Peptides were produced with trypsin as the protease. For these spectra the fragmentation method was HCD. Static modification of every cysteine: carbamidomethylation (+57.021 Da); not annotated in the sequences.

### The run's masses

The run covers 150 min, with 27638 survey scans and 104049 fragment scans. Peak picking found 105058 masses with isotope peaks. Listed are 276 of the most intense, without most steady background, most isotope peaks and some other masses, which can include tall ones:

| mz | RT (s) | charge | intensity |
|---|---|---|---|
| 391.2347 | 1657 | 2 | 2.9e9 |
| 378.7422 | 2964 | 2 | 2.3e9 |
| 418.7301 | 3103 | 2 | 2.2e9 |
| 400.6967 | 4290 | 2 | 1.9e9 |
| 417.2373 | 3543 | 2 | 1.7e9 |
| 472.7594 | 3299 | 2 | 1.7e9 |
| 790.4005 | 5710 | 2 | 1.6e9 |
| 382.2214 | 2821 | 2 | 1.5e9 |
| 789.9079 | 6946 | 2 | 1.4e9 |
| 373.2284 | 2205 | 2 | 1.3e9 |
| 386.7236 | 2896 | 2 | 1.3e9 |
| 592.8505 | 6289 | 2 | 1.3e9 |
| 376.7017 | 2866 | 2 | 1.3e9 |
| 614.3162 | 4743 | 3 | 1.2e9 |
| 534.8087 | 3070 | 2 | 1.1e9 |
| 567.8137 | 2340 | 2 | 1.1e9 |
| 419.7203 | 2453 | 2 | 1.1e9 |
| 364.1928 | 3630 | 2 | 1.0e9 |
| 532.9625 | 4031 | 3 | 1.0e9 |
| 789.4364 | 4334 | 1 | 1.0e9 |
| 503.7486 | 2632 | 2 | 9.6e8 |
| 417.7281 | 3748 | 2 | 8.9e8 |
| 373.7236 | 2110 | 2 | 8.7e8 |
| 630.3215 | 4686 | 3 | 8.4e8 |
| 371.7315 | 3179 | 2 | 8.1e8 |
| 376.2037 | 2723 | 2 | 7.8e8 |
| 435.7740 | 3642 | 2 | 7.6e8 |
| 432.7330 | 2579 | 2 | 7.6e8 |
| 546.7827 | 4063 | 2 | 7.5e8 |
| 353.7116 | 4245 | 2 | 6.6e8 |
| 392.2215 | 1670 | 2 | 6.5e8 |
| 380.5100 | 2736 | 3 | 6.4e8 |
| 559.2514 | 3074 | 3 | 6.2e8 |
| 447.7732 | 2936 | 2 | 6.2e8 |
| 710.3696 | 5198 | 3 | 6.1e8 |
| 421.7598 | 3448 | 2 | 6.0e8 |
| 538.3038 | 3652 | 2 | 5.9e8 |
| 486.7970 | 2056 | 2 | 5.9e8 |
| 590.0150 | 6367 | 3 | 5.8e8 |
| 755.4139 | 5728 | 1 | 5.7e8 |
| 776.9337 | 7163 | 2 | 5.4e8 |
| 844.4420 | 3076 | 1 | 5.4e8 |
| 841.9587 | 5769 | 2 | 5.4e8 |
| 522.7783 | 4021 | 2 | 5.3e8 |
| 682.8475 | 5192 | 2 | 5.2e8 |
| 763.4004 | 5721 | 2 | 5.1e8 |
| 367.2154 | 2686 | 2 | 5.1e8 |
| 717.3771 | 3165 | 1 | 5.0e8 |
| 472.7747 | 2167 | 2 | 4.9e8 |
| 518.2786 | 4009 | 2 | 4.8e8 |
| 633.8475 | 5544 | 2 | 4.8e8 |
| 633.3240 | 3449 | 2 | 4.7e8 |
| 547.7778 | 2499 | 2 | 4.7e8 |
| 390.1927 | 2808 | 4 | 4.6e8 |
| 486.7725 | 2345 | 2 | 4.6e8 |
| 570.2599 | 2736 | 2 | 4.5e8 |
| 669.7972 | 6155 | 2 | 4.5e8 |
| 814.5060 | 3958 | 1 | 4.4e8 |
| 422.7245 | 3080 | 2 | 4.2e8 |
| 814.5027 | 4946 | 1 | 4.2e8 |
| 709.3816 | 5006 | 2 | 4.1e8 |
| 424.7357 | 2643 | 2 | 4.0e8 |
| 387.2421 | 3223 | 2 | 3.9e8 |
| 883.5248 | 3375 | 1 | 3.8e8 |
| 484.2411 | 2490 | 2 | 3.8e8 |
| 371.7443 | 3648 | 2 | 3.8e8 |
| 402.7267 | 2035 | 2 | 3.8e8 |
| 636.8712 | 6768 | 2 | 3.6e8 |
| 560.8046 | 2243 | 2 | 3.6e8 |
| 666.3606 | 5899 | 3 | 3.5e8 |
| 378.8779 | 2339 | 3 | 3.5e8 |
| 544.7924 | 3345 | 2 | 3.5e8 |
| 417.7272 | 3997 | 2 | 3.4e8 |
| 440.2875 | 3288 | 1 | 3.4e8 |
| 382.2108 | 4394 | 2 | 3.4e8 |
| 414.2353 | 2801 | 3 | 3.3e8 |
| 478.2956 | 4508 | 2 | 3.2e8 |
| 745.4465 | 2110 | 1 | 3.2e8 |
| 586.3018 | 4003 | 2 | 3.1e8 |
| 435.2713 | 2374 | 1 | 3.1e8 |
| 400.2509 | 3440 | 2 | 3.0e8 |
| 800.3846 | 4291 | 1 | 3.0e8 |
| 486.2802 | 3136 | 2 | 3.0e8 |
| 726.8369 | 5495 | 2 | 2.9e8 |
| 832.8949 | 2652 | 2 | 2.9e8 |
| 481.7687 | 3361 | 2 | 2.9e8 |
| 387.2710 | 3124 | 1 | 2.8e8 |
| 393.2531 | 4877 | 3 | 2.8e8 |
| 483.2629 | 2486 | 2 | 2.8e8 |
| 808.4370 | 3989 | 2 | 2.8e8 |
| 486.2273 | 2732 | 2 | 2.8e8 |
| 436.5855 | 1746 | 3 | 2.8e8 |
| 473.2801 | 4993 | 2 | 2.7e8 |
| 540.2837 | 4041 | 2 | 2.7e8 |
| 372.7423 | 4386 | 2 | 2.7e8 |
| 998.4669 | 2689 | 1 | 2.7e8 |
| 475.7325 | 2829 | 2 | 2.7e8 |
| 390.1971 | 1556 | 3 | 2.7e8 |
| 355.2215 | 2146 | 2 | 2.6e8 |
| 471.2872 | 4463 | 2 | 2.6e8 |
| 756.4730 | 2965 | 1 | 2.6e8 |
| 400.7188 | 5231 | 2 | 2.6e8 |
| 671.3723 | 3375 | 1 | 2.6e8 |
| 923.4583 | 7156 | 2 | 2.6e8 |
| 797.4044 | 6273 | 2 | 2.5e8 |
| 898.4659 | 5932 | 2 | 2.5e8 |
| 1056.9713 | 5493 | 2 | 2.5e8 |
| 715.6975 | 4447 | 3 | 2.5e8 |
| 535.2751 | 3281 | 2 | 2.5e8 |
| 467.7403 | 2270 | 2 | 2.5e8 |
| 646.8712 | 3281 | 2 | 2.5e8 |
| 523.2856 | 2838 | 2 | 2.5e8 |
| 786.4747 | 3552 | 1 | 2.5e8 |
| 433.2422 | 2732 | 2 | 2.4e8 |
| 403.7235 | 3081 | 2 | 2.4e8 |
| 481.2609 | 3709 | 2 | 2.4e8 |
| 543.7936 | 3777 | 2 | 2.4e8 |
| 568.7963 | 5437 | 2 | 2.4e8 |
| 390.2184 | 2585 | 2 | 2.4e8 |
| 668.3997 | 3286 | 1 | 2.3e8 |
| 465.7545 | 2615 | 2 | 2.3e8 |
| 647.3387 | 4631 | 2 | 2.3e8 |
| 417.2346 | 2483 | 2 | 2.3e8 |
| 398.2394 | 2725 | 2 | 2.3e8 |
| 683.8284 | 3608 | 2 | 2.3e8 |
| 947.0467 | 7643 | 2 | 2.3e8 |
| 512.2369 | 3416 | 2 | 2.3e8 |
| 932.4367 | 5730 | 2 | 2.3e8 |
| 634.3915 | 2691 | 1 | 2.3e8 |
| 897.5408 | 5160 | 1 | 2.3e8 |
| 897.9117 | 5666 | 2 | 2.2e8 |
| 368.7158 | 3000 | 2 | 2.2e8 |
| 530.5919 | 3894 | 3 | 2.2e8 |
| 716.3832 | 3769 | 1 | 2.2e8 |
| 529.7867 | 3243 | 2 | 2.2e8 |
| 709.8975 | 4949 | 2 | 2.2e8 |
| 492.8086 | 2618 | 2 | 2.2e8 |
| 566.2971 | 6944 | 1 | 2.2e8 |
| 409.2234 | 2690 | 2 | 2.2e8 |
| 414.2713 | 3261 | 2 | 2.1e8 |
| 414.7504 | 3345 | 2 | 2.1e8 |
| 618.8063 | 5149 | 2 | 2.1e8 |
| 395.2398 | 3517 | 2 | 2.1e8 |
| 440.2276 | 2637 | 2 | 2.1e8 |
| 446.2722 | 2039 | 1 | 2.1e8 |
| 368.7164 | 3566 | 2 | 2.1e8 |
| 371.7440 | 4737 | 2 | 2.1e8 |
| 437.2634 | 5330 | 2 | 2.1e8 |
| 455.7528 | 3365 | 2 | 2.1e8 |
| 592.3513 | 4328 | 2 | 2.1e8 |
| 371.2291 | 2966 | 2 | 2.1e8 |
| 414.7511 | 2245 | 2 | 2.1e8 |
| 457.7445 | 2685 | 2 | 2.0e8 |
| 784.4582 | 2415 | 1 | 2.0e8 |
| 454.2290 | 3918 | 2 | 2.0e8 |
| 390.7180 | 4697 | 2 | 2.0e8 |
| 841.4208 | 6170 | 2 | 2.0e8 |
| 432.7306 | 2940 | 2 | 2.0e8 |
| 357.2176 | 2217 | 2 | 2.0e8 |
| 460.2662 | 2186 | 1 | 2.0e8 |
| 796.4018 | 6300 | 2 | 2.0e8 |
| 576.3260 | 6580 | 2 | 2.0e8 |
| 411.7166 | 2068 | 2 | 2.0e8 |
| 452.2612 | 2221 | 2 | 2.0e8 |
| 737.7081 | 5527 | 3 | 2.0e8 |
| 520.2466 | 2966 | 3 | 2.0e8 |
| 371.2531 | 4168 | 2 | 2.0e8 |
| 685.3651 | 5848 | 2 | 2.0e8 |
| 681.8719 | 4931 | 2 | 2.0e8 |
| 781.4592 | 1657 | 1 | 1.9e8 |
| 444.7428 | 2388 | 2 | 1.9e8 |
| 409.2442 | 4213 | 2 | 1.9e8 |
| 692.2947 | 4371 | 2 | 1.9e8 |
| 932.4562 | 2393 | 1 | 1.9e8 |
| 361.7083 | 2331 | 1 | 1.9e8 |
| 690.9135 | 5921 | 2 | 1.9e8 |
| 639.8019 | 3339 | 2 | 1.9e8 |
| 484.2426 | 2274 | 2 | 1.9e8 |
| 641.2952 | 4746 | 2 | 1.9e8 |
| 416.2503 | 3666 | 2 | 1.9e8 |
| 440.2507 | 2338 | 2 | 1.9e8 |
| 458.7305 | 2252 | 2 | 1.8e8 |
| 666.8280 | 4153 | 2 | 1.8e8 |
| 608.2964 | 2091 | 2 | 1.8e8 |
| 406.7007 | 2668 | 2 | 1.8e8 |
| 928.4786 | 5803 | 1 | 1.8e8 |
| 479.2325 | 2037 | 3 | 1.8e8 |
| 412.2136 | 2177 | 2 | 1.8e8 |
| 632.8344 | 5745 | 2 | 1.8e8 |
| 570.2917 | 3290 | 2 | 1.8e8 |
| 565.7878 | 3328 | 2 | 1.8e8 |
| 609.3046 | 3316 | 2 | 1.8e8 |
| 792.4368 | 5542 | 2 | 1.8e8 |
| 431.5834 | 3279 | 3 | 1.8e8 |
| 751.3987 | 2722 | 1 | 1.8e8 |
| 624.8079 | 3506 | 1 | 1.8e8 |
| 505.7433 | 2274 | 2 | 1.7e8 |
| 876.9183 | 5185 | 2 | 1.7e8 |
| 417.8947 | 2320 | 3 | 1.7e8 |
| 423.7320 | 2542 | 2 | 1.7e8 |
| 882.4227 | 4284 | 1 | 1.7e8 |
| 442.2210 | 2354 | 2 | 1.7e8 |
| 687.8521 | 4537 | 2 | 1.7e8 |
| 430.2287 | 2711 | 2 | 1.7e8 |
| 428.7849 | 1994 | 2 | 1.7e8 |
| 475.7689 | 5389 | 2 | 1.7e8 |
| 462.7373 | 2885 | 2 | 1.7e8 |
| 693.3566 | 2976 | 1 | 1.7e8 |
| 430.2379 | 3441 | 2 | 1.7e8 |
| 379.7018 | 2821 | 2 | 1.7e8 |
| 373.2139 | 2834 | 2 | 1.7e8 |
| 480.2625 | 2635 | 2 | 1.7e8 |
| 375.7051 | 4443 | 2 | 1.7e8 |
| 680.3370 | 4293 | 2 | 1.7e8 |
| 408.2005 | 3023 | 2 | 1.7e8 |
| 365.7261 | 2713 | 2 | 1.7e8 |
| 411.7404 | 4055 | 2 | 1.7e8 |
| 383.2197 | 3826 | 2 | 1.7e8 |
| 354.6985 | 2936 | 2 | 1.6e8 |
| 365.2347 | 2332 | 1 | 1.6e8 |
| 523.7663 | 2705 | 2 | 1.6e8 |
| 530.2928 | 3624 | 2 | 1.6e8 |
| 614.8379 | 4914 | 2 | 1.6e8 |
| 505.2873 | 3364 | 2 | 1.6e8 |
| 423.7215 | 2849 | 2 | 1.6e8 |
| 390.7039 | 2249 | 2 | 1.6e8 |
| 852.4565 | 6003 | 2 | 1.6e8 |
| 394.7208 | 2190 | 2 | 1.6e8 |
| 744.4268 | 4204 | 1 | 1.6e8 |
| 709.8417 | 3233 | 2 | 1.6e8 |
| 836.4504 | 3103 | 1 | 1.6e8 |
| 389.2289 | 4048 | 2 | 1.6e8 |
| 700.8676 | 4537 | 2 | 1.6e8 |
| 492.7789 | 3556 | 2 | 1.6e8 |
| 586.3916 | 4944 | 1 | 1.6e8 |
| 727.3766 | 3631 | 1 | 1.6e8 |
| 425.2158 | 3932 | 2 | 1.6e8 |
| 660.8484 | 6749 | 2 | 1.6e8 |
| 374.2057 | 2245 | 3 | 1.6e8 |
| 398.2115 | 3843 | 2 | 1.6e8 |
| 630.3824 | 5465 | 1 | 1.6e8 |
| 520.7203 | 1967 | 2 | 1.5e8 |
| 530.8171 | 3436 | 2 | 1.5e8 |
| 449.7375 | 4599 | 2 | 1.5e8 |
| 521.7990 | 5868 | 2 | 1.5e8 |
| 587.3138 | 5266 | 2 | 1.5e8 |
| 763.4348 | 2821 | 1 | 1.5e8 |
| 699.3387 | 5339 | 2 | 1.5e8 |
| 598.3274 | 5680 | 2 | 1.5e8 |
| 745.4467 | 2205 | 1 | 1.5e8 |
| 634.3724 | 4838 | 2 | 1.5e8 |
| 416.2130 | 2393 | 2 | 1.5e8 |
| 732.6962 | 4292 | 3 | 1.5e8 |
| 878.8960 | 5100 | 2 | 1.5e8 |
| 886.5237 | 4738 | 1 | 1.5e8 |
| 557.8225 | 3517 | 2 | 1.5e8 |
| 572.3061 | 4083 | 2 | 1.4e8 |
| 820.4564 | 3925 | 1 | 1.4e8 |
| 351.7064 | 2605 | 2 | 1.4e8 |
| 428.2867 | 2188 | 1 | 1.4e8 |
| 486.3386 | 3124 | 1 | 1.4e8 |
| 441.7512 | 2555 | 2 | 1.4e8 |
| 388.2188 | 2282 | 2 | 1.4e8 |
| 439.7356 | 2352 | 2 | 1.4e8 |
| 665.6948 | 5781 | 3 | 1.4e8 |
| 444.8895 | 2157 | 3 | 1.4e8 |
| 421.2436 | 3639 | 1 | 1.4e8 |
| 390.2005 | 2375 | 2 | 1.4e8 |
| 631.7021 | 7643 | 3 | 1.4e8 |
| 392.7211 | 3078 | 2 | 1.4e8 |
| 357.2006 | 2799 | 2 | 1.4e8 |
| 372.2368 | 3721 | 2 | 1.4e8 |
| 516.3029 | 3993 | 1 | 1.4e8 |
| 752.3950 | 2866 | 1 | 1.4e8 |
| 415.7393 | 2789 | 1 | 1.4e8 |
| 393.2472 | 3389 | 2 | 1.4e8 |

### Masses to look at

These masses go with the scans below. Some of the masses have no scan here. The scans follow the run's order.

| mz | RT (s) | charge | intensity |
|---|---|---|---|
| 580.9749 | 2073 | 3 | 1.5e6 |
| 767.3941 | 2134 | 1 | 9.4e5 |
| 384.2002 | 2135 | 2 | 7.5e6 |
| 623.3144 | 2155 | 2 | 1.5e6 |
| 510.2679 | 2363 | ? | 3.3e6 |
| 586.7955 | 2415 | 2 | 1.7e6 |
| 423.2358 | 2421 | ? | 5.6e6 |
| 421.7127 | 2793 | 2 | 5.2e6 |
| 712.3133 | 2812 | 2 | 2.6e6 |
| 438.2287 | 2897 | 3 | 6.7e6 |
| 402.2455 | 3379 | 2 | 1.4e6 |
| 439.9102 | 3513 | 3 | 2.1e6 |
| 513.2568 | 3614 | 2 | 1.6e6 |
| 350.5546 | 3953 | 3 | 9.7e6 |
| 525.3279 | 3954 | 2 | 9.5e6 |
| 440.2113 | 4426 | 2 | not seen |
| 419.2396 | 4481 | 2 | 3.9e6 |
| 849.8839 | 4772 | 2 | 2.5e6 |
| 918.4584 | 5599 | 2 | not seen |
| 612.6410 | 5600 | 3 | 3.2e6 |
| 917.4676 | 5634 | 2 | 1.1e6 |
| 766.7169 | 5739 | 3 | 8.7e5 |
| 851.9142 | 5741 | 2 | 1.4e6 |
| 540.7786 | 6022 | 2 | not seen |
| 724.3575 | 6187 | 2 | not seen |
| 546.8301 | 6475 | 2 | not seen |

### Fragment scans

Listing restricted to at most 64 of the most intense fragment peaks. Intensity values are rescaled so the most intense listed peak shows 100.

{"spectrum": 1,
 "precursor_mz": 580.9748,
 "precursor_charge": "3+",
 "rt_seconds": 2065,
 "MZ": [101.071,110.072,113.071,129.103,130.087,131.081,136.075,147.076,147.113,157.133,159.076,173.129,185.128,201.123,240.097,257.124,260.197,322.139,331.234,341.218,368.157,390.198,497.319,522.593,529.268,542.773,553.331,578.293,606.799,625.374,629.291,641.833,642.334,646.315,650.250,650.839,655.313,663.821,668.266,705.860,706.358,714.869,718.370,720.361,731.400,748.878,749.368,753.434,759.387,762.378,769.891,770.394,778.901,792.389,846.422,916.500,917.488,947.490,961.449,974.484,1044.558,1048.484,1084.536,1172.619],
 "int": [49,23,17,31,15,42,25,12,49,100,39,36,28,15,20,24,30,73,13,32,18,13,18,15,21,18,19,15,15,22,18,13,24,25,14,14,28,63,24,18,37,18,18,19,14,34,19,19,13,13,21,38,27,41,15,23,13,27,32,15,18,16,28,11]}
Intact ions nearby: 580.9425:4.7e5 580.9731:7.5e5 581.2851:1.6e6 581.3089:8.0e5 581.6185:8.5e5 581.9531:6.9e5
Peptide matches:
1. ALQQQQQYQQRPPK (prob. 0.99)
Peak assignments: {"a2": 157.133, "y1": 147.113, "imm Q": 101.071, "y11-17^2": 706.358, "y3": 341.218, "y1-18": 129.103, "b2": 185.128, "y12^2": 778.901, "imm Y": 136.075, "y10-17^2": 642.334, "y7": 916.500, "y5": 625.374, "y6": 753.434, "y4": 497.319, "y11^2": 714.869, "y8": 1044.558, "y9-17^2": 578.293, "y1-17": 130.087, "y10^2": 650.839, "y9": 1172.619}

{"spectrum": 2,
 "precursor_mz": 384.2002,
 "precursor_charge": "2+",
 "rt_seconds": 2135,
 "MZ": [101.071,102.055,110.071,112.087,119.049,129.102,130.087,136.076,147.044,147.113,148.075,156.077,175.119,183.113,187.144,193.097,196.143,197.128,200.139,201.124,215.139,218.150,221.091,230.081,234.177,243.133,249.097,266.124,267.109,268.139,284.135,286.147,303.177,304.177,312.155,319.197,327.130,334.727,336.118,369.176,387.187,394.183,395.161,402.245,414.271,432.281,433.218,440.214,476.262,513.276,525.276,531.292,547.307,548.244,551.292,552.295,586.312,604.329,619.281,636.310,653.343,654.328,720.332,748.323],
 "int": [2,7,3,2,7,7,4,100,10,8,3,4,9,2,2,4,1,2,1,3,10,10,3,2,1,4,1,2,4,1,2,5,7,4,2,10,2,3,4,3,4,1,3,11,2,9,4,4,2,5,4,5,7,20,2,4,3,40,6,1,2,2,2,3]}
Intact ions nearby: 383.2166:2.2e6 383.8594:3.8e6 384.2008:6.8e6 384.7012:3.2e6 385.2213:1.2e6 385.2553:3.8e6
Peptide matches:
1. YGDLTAK (prob. 0.99)
Peak assignments: {"imm Y": 136.076, "y6": 604.329, "y2": 218.150, "int(LT)": 215.139, "y3": 319.197, "y4": 432.281, "y1": 147.113, "y5": 547.307, "y1-18": 129.102, "y1-17": 130.087, "a2": 193.097, "b3": 336.118, "int(GDLT)": 387.187, "b2": 221.091, "y6-18": 586.312, "y2-17": 201.124, "int(LT-18)": 197.128, "int(LT-28)": 187.144, "y4-18": 414.271, "y2-18": 200.139}

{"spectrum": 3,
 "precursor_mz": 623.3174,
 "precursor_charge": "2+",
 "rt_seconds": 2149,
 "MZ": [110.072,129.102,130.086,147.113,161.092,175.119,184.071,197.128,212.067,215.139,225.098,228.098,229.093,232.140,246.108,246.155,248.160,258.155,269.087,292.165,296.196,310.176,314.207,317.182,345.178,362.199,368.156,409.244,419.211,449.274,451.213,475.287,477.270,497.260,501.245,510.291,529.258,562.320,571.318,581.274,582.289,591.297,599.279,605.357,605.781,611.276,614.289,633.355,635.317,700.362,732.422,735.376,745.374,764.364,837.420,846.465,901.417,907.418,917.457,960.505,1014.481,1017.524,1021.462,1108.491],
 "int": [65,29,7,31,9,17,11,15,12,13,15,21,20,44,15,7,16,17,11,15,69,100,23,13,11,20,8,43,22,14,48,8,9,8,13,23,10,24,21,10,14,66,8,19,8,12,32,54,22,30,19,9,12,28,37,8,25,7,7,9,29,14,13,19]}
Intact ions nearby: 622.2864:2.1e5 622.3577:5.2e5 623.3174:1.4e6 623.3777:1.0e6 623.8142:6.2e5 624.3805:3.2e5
Peptide matches:
1. NNGNNVASLNTK (prob. 0.90)
Peak assignments: {"y6": 633.355, "y1": 147.113, "y1-18": 129.102, "y5": 562.320, "y3": 362.199, "b2": 229.093, "y7": 732.422, "y2": 248.160, "y10": 1017.524, "y6^2": 317.182, "b2-17": 212.067, "y3-17": 345.178, "b3-17": 269.087, "y9": 960.505, "y4": 475.287, "y8": 846.465, "y1-17": 130.086}

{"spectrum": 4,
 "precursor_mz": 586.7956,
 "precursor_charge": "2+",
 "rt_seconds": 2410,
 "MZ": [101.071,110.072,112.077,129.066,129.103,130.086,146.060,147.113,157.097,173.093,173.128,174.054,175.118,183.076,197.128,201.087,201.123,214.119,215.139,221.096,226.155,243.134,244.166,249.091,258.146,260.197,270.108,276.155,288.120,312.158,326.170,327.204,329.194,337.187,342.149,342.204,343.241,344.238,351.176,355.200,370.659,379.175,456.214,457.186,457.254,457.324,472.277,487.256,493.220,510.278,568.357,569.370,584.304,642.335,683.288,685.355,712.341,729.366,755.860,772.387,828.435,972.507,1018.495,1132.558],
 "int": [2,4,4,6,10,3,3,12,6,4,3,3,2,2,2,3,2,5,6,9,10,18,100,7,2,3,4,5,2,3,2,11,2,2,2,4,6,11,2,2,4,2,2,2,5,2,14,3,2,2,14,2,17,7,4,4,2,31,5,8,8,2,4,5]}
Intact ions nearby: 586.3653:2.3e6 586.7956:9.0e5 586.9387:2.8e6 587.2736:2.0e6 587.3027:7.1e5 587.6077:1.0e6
Peptide matches:
1. EASLSTPPNEK (prob. 0.99)
Peak assignments: {"y5": 584.304, "y1": 147.113, "y1-18": 129.103, "y7": 772.387, "y2": 276.155, "y6": 685.355, "b3-18": 270.108, "a2": 173.093, "y1-17": 130.086, "y4": 487.256, "b2": 201.087, "y2-18": 258.146, "y9": 972.507, "b3": 288.120, "b2-18": 183.076}

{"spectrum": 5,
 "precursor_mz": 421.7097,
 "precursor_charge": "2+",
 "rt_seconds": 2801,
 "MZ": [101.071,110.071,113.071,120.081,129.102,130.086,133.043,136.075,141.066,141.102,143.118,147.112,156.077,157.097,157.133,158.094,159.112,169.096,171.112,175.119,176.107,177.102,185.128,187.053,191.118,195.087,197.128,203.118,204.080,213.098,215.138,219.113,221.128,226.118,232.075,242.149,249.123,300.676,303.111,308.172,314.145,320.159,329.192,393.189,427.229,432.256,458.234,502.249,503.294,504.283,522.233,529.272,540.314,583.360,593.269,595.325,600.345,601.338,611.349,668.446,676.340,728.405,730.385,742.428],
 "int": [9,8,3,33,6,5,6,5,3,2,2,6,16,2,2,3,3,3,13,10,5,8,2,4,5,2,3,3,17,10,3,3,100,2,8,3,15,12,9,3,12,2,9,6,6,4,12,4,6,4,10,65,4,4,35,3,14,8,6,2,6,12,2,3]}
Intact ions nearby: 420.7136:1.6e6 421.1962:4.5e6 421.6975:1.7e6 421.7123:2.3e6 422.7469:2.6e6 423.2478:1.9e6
Peptide matches:
1. CAALITGH (prob. 0.85)
Peak assignments: {"a2": 204.080, "y1": 156.077, "y3": 314.145, "y2": 213.098, "b3": 303.111, "b2": 232.075, "imm H": 110.071, "y4": 427.229, "a1": 133.043, "y6": 611.349, "y5": 540.314, "y2-18": 195.087}

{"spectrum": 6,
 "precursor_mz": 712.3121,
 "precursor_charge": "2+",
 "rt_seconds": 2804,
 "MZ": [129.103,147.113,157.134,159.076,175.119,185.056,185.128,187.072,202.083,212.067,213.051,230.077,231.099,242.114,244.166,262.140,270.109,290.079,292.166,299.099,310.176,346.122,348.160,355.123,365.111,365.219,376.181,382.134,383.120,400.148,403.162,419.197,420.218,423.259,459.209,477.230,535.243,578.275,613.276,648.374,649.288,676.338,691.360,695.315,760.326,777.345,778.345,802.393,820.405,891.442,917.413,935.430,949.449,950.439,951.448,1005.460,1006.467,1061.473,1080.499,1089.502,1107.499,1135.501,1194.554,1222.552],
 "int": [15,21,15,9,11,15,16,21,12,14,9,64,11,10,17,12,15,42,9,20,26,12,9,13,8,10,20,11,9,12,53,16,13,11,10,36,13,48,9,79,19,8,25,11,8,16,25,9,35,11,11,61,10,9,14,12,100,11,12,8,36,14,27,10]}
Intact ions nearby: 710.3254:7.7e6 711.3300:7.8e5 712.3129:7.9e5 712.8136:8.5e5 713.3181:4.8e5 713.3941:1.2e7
Peptide matches:
1. DNSTADELTTNDK (prob. 0.99)
Peak assignments: {"y9": 1006.467, "b2": 230.077, "y8": 935.430, "y5": 578.275, "y4": 477.230, "y7": 820.405, "y11": 1194.554, "y6": 691.360, "int(AD)": 187.072, "y1": 147.113, "b3-18": 299.099, "y3": 376.181, "y1-18": 129.103, "b2-18": 212.067, "y2": 262.140, "b4-18": 400.148, "a2": 202.083, "y8-18": 917.413, "y8-18^2": 459.209, "int(AD-28)": 159.076, "y7-18": 802.393, "b2-17": 213.051, "y10-18": 1089.502}

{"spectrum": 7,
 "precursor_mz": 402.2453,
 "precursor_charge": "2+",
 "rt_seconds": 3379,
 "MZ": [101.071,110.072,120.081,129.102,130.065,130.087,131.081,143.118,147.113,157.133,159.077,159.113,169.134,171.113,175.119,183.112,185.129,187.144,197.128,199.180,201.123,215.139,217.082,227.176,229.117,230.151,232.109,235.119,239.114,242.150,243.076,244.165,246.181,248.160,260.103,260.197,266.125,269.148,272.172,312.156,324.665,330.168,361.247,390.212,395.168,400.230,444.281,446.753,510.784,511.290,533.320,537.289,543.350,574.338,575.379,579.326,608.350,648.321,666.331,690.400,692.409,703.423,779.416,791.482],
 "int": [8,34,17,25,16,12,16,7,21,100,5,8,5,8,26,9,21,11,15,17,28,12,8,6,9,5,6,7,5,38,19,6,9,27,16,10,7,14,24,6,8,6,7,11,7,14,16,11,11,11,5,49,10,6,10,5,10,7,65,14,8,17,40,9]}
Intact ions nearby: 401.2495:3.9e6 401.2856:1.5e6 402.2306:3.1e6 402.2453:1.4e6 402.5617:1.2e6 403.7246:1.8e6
Peptide matches:
1. LDTIITK (prob. 0.40)
2. IDTLITK (prob. 0.40)
3. ITDTLLK (prob. 0.10)
Peak assignments, assuming the first: {"a2": 201.123, "y2": 248.160, "y1-18": 129.102, "y1": 147.113, "y6": 690.400, "y1-17": 130.087, "y5": 575.379, "b2": 229.117, "y3": 361.247, "b3-18": 312.156, "b3": 330.168, "y2-18": 230.151}

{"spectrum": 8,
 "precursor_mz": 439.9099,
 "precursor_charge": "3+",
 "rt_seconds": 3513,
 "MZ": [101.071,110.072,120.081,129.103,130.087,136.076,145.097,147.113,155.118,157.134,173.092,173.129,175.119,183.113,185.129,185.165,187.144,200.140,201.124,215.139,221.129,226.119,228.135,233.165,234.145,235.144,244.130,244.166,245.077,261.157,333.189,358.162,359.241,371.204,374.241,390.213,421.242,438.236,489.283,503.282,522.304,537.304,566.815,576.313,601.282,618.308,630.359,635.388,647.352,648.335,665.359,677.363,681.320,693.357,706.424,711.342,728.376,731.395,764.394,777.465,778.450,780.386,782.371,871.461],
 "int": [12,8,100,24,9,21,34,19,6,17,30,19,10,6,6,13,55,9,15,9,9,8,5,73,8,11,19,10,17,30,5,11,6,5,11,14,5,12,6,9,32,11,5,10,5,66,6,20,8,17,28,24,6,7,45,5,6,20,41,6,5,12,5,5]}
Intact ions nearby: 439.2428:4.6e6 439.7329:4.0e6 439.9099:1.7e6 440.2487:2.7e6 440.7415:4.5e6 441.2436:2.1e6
Peptide matches:
1. VYALNSSLVHSK (prob. 0.65)
Peak assignments: {"y1-18": 129.103, "imm Y": 136.076, "y1": 147.113, "b6": 648.335, "a2": 235.144, "y1-17": 130.087, "y2": 234.145, "imm H": 110.072, "y3": 371.204, "y8": 871.461}

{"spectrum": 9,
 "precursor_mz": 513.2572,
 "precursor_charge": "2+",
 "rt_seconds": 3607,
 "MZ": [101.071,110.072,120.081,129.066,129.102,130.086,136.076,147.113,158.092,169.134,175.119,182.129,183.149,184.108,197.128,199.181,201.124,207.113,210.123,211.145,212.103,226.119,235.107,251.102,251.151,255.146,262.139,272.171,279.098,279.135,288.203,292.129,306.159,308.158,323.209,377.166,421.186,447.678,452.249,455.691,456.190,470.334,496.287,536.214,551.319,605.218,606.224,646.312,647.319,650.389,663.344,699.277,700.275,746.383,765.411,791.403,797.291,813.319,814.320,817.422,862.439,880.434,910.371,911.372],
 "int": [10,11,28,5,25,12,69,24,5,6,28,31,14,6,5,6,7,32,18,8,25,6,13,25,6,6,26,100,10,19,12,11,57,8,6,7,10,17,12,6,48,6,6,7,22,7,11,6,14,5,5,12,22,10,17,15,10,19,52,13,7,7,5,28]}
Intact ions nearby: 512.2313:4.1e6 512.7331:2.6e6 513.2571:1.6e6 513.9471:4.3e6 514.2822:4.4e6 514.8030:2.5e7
Peptide matches:
1. YAGALYDPR (prob. 0.99)
Peak assignments: {"y2": 272.171, "imm Y": 136.076, "a2": 207.113, "y1": 175.119, "y7": 791.403, "b2": 235.107, "b3": 292.129, "y8": 862.439, "y5-17": 646.312, "y2-17": 255.146, "y5": 663.344, "y1-17": 158.092}

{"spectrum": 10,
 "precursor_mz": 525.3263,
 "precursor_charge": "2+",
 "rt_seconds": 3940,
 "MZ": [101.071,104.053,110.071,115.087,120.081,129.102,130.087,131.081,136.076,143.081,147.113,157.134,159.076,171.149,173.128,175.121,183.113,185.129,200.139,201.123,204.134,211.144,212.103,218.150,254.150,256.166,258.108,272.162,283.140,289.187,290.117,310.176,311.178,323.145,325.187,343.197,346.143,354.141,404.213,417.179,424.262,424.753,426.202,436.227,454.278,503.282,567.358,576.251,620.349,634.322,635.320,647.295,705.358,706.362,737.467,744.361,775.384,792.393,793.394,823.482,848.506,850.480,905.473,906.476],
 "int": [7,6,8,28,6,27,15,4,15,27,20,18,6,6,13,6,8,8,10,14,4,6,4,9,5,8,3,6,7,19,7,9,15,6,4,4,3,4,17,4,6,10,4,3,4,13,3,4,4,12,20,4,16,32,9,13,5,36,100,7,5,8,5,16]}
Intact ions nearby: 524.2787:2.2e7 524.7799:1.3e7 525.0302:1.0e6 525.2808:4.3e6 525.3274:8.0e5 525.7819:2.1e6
Peptide matches:
1. LAQGLLHLGK (prob. 0.90)
Peak assignments: {"y1-18": 129.102, "y1": 147.113, "a2": 157.134, "y1-17": 130.087, "y8-17^2": 424.753, "y7": 737.467, "b2": 185.129, "imm H": 110.071, "imm Q": 101.071, "y8-17": 848.506, "y4": 454.278, "y2": 204.134, "y5": 567.358}

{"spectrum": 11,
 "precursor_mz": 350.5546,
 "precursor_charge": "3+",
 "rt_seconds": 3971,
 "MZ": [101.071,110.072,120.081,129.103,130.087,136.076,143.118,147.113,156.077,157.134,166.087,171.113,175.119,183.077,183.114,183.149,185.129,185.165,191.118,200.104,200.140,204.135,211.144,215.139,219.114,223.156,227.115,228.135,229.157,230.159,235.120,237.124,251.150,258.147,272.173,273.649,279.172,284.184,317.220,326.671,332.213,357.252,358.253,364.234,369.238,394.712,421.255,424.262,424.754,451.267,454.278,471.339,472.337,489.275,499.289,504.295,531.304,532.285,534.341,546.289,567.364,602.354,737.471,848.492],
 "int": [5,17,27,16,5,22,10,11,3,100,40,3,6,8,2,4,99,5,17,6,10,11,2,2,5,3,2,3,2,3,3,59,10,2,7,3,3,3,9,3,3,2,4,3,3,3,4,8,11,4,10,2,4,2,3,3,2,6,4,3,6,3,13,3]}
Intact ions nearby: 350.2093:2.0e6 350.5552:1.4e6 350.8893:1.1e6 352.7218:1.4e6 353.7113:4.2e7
The same neutral mass as scan 10, at another charge. Recurring here: that scan's b2, y1, y2, y4, y5 and y7.
Peptide matches:
1. LAQGLLHLGK (prob. 0.99)
Peak assignments: {"a2": 157.134, "b2": 185.129, "imm H": 110.072, "y1-18": 129.103, "y7": 737.471, "y2": 204.135, "y8-17^2": 424.754, "y1": 147.113, "int(GL-28)": 143.118, "y4": 454.278, "int(LH)": 251.150, "y3": 317.220, "int(AQ)": 200.104, "y5": 567.364, "imm Q": 101.071, "y1-17": 130.087, "int(GLLH)": 421.255, "int(LLH)": 364.234, "int(LH-28)": 223.156, "y5^2": 284.184, "y6-17^2": 332.213, "y7^2": 369.238, "int(GL)": 171.113}

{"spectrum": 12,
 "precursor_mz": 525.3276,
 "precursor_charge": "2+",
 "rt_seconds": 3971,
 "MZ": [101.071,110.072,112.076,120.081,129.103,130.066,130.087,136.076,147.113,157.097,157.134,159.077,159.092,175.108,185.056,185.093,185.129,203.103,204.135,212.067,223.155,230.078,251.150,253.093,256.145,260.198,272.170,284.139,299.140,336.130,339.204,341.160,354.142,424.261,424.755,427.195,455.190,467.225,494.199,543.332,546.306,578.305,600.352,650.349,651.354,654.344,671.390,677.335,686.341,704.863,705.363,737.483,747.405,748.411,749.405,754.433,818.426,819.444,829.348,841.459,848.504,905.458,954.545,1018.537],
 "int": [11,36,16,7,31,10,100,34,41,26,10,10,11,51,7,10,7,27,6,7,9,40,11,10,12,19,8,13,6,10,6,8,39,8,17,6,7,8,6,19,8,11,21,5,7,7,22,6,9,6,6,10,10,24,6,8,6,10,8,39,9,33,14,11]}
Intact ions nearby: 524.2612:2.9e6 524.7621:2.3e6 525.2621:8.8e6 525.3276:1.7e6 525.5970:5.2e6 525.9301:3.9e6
The same neutral mass as scan 11, at another charge and at about the same time. The peaks in common include that scan's b2, y1 and y2.
Peptide matches:
1. LAQGLLHLGK (prob. 0.90)
Peak assignments: {"y1-17": 130.087, "y1": 147.113, "imm H": 110.072, "y1-18": 129.103, "y8-17^2": 424.755, "imm Q": 101.071, "a2": 157.134, "y8-17": 848.504, "b2": 185.129, "y2": 204.135}

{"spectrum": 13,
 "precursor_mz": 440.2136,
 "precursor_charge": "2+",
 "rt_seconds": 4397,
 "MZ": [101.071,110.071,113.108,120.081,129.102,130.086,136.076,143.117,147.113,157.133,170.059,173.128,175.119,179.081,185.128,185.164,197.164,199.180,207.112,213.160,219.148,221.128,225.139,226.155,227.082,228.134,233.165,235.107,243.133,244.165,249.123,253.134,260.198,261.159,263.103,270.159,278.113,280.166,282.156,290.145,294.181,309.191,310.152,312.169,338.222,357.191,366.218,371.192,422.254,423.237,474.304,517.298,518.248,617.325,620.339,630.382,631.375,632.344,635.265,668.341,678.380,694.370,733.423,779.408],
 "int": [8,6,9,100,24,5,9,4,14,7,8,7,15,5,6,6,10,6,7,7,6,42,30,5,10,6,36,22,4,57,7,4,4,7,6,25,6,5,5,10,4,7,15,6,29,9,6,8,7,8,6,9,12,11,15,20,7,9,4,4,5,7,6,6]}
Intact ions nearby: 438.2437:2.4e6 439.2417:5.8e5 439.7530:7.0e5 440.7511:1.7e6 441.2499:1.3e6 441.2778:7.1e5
Peptide matches:
1. DFVLDDR (prob. 0.40)
Peak assignments: {"imm F": 120.081, "a2": 235.107, "y1": 175.119, "y5": 617.325, "y2": 290.145, "b2": 263.103}

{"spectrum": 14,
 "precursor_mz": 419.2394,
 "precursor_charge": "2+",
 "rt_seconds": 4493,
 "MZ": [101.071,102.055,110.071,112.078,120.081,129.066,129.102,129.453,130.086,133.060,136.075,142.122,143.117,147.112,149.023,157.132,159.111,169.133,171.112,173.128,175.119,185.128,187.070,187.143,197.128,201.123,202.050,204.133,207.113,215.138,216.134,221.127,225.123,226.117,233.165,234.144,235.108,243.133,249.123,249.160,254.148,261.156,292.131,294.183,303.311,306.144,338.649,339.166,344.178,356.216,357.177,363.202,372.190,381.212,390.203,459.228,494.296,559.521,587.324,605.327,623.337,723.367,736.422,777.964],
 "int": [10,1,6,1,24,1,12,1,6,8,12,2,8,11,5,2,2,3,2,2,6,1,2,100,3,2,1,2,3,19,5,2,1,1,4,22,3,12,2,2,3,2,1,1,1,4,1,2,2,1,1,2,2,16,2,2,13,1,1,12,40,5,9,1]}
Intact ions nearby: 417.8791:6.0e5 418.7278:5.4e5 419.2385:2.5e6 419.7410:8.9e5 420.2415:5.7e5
Peptide matches:
1. TLELFSK (prob. 0.95)
Peak assignments: {"a2": 187.143, "y5": 623.337, "imm F": 120.081, "y2": 234.144, "b2": 215.138, "y3": 381.212, "y4": 494.296, "y1-18": 129.102, "int(LE)": 243.133, "y5-18": 605.327, "y1": 147.112, "y6": 736.422, "y1-17": 130.086, "y2-18": 216.134, "int(LF-28)": 233.165, "int(FS)": 235.108, "int(FS-28)": 207.113, "b2-18": 197.128, "b3": 344.178, "y3-18": 363.202, "int(ELF)": 390.203, "int(LF)": 261.156, "int(ELF-18)": 372.190, "imm E": 102.055, "int(LEL)": 356.216, "int(LE-18)": 225.123}

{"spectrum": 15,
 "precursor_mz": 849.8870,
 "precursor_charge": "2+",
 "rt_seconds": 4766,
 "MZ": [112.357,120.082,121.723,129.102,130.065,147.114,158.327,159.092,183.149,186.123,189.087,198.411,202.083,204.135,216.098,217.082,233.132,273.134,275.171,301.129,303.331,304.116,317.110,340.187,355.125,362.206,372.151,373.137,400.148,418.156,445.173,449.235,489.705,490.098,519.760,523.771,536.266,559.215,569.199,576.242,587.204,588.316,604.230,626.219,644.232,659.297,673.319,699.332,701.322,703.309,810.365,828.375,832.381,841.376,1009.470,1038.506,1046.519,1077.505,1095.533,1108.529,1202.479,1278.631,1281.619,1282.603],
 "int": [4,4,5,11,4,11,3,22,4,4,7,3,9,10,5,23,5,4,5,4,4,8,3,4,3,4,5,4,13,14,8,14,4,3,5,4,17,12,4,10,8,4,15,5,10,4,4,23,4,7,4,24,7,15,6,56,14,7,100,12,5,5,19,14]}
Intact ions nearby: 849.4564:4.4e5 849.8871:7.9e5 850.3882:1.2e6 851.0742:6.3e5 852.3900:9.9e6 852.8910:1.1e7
Peptide matches:
1. TDSNWGPIEYSSSAGK (prob. 0.99)
Peak assignments: {"y11": 1095.533, "y10": 1038.506, "y8": 828.375, "b2": 217.082, "y7": 699.332, "imm W": 159.092, "y12": 1281.619, "y6": 536.266, "b5": 604.230, "precursor-17^2": 841.376, "y5": 449.235, "b4": 418.156, "b4-18": 400.148, "y1-18": 129.102, "y1": 147.114, "y2": 204.135, "a5": 576.242, "b6-17": 644.232, "int(SN)": 202.083, "b5-17": 587.204, "b3": 304.116, "a2": 189.087, "y11-18": 1077.505, "int(SAG)": 216.098, "y3": 275.171, "y10^2": 519.760, "y4": 362.206, "int(NW-28)": 273.134, "y8-18": 810.365, "int(NW)": 301.129, "y2-18": 186.123, "int(PIE)": 340.187, "int(DSN)": 317.110}

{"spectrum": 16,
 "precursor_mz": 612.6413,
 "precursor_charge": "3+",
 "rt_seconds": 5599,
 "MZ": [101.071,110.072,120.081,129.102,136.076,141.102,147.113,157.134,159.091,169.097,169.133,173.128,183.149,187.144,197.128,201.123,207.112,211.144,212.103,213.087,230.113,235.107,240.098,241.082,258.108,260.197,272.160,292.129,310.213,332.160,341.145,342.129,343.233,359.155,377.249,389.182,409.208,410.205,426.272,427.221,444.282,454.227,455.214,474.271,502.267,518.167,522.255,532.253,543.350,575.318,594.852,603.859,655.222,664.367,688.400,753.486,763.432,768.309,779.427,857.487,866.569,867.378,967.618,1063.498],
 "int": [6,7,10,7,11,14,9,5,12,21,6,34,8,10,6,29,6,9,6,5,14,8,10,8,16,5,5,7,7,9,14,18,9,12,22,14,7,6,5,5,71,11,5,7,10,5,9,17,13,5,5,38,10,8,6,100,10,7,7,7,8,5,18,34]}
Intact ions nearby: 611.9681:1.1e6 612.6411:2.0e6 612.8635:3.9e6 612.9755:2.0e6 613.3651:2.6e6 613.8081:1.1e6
Peptide matches:
1. SIAPAYGIPVVLHSDHC (prob. 0.90)
Peak assignments: {"y9": 1063.498, "a2": 173.128, "b2": 201.123, "y9^2": 532.253, "imm Y": 136.076, "y5": 655.222, "y14^3": 522.255, "y6": 768.309, "imm H": 110.072, "y4": 518.167, "b3": 272.160, "y7": 867.378}

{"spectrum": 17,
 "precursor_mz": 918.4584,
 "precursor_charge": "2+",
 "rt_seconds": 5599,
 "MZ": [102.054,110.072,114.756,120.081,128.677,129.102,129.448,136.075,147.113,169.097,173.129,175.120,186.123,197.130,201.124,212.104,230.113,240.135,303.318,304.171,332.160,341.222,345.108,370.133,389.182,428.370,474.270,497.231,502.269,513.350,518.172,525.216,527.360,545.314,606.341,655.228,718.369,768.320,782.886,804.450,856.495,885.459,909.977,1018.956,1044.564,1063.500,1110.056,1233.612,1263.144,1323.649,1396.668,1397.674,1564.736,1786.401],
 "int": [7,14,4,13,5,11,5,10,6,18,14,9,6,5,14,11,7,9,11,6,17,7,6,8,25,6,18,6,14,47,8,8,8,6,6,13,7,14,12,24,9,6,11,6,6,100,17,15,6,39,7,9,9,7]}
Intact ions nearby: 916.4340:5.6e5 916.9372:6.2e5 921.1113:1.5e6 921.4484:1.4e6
The same neutral mass as scan 16, at another charge and at about the same time. Shared peaks include scan 16's b2, y4, y5, y6 and y9.
Peptide matches:
1. SIAPAYGIPVVLHSDHC (prob. 0.99)
Peak assignments: {"y9": 1063.500, "int(PAYG)": 389.182, "int(PAY)": 332.160, "y11": 1233.612, "b2": 201.124, "imm H": 110.072, "y6": 768.320, "a2": 173.129, "int(PAYGI)": 502.269, "y5": 655.228, "y14^2": 782.886, "imm Y": 136.075, "y14": 1564.736, "y12+i": 1397.674, "int(APA)": 240.135, "y4": 518.172, "y12": 1396.668}

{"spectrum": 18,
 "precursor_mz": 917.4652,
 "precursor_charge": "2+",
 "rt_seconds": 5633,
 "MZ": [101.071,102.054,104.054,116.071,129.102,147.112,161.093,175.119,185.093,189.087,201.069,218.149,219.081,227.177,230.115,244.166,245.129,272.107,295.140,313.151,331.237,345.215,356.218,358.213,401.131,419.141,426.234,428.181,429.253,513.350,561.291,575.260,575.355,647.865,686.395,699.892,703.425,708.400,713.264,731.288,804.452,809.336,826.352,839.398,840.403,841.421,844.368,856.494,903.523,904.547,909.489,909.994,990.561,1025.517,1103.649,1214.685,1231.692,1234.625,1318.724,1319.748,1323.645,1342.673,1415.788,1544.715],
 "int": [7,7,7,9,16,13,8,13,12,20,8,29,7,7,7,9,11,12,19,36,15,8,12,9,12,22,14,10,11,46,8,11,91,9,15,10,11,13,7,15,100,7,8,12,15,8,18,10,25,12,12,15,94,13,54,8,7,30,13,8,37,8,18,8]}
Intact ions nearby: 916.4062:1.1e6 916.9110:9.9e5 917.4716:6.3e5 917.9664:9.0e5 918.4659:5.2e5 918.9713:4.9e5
Peptide matches:
1. STDDPSQLSVTQPFIAK (prob. 0.99)
Peak assignments: {"y7": 804.452, "y9": 990.561, "y5": 575.355, "y10": 1103.649, "int(PSQ)": 313.151, "y2": 218.149, "y8": 903.523, "b4": 419.141, "b2": 189.087, "int(PSQ-18)": 295.140, "y13": 1415.788, "b8": 844.368, "y1-18": 129.102, "b7": 731.288, "y3": 331.237, "y6-17": 686.395, "int(PSQL)": 426.234, "y1": 147.112, "y12": 1318.724, "y13^2": 708.400, "int(PS)": 185.093, "b4-18": 401.131, "int(PF)": 245.129, "y6": 703.425, "y13-17^2": 699.892, "int(DPSQ)": 428.181, "int(PFI)": 358.213, "b8-18": 826.352, "y11-17": 1214.685, "a2": 161.093, "y11": 1231.692, "b7-18": 713.264, "imm Q": 101.071, "int(TQ)": 230.115}

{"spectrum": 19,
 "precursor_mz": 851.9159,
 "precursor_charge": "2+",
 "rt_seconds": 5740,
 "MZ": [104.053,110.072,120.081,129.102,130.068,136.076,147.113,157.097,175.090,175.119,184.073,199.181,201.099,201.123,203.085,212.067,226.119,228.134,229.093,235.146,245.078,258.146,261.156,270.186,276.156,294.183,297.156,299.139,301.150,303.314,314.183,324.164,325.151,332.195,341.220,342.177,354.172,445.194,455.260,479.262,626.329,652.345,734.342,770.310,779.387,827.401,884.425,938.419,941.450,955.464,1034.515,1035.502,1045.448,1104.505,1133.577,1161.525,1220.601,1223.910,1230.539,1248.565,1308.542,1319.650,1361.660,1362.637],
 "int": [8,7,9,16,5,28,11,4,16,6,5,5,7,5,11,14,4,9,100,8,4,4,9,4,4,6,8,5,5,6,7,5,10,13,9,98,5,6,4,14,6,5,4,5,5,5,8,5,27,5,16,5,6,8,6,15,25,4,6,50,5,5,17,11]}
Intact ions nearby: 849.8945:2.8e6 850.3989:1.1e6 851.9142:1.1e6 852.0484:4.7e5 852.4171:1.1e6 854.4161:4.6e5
Peptide matches:
1. NNLISGYGGSNFFANK (prob. 0.99)
Peak assignments: {"b2": 229.093, "b3": 342.177, "y12": 1248.565, "imm Y": 136.076, "y9": 941.450, "y13": 1361.660, "y1-18": 129.102, "y11": 1161.525, "b2-17": 212.067, "y4": 479.262, "y3": 332.195, "y1": 147.113, "b3-17": 325.151, "int(NLI)": 341.220, "imm F": 120.081, "y2": 261.156, "int(NL)": 228.134, "y10": 1104.505, "y8": 884.425, "a3": 314.183, "a2": 201.099, "y5": 626.329, "int(IS)": 201.123, "b3-18": 324.164, "y7": 827.401, "b4": 455.260, "int(ISG)": 258.146}

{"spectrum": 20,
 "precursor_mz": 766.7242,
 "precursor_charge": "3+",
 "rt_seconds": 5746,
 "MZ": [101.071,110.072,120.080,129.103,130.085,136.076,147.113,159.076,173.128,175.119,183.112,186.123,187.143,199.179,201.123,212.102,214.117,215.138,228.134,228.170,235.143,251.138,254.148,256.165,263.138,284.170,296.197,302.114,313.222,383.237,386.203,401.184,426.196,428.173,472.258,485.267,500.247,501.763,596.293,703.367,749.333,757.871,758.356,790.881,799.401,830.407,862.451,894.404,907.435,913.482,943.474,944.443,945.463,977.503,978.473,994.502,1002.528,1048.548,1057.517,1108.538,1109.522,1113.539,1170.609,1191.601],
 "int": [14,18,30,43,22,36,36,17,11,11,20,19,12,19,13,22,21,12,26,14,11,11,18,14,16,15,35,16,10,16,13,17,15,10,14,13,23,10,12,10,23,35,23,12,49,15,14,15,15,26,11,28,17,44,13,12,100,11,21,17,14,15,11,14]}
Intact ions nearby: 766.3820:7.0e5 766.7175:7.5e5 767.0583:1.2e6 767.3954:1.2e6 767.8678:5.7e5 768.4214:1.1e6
Peptide matches:
1. ASLNVSEPNSELLNNFADVHK (prob. 0.90)
Peak assignments: {"y14^2": 799.401, "y1-18": 129.103, "y1": 147.113, "imm F": 120.080, "y8": 944.443, "y1-17": 130.085, "b3-18": 254.148, "imm H": 110.072, "b2": 159.076, "y3": 383.237, "y2": 284.170, "y7": 830.407, "y16^2": 907.435, "b4": 386.203, "b5": 485.267, "y14-17^2": 790.881, "y10": 1170.609, "int(SEPN)": 428.173}

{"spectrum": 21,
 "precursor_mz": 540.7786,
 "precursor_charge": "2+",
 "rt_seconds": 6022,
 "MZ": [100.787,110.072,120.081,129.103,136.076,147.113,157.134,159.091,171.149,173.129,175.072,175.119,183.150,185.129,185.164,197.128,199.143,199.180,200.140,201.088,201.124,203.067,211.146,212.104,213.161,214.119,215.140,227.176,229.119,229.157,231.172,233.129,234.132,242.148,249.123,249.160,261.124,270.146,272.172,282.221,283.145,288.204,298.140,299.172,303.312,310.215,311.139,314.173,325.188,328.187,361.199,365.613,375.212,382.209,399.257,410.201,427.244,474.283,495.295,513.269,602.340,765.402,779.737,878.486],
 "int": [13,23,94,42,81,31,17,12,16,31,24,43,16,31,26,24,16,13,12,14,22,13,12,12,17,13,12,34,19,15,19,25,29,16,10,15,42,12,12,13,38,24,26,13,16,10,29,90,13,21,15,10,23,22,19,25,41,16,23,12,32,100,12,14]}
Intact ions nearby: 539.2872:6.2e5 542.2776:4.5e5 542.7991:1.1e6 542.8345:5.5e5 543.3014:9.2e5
Peptide matches:
1. DSIYQLWR (prob. 0.99)
Peak assignments: {"y5": 765.402, "imm Y": 136.076, "y1": 175.119, "y4": 602.340, "b3-18": 298.140, "a2": 175.072, "y3": 474.283, "y2": 361.199, "y6": 878.486, "b2": 203.067, "imm W": 159.091}

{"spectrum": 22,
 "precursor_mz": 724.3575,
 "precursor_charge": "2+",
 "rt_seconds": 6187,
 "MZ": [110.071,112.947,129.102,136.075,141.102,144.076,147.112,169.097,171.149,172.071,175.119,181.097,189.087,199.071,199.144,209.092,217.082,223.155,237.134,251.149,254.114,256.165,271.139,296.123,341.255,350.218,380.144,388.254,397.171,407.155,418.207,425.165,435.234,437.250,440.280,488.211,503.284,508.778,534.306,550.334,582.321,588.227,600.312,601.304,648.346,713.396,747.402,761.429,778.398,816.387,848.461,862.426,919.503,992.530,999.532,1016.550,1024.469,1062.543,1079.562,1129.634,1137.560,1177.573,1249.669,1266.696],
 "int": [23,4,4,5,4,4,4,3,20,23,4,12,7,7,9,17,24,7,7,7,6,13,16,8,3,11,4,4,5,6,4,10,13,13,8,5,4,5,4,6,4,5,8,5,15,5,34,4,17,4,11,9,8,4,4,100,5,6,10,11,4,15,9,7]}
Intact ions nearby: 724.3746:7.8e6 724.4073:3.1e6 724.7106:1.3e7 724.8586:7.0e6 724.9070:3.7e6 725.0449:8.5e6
Peptide matches:
1. NGVDSLDPFDQIK (prob. 0.99)
Peak assignments: {"y6": 747.402, "b2": 172.071, "b3": 271.139, "y10": 1177.573, "y7": 862.426, "y9": 1062.543, "b3-17": 254.114, "a2": 144.076, "y4": 503.284, "y3": 388.254, "y1-18": 129.102, "y1": 147.112}

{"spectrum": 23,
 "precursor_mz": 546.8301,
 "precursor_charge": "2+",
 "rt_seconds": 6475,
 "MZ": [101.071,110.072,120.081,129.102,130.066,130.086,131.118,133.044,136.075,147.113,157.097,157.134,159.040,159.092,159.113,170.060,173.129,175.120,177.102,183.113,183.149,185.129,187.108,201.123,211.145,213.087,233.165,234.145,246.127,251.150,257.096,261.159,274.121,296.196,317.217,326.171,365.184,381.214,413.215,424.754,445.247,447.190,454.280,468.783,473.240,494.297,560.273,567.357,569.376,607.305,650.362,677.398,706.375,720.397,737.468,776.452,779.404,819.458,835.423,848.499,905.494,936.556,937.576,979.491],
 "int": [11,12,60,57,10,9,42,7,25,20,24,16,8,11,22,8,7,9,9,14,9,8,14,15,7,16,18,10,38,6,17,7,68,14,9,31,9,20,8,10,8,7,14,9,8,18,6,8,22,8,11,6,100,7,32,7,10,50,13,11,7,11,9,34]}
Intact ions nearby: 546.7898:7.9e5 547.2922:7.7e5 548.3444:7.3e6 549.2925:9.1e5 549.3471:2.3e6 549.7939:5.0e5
Against scan 11, this peptide measures about 43.00 Da heavier. The peaks in common include that scan's y1, y3, y4, y5 and y7.
Peptide matches:
1. (carb)-LAQGLLHLGK (prob. 0.90)
Peak assignments: {"a1": 129.102, "y7": 737.468, "b1": 157.097, "y1": 147.113, "y2-17": 187.108, "y4": 454.280, "imm H": 110.072, "imm Q": 101.071, "y9": 936.556, "y8-17": 848.499, "y8-17^2": 424.754, "y3": 317.217, "y1-17": 130.086, "y9^2": 468.783, "y5": 567.357, "b4": 413.215, "b7": 776.452}

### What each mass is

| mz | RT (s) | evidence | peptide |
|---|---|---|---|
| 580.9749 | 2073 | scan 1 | ALQQQQQYQQRPPK |
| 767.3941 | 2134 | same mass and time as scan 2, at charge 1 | YGDLTAK |
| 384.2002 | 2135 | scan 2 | YGDLTAK |
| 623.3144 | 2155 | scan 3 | NNGNNVASLNTK |
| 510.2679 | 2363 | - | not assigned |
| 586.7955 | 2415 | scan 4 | EASLSTPPNEK |
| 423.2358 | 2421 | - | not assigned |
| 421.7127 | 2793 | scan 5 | CAALITGH |
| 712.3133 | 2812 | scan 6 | DNSTADELTTNDK |
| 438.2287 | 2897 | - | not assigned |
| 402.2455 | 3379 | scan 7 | LDTIITK (only a guess) |
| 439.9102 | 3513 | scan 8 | VYALNSSLVHSK (uncertain) |
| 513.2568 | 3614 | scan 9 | YAGALYDPR |
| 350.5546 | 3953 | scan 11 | LAQGLLHLGK |
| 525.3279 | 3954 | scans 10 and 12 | LAQGLLHLGK |
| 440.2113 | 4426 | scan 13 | DFVLDDR (only a guess) |
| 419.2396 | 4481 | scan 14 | TLELFSK |
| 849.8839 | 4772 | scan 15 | TDSNWGPIEYSSSAGK |
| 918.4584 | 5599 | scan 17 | SIAPAYGIPVVLHSDHC |
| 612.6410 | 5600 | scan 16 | SIAPAYGIPVVLHSDHC |
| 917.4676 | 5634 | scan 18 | STDDPSQLSVTQPFIAK |
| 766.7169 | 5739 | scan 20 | ASLNVSEPNSELLNNFADVHK |
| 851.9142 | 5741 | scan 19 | NNLISGYGGSNFFANK |
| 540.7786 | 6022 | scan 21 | DSIYQLWR |
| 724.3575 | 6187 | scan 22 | NGVDSLDPFDQIK |
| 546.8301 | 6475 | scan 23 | (carb)-LAQGLLHLGK |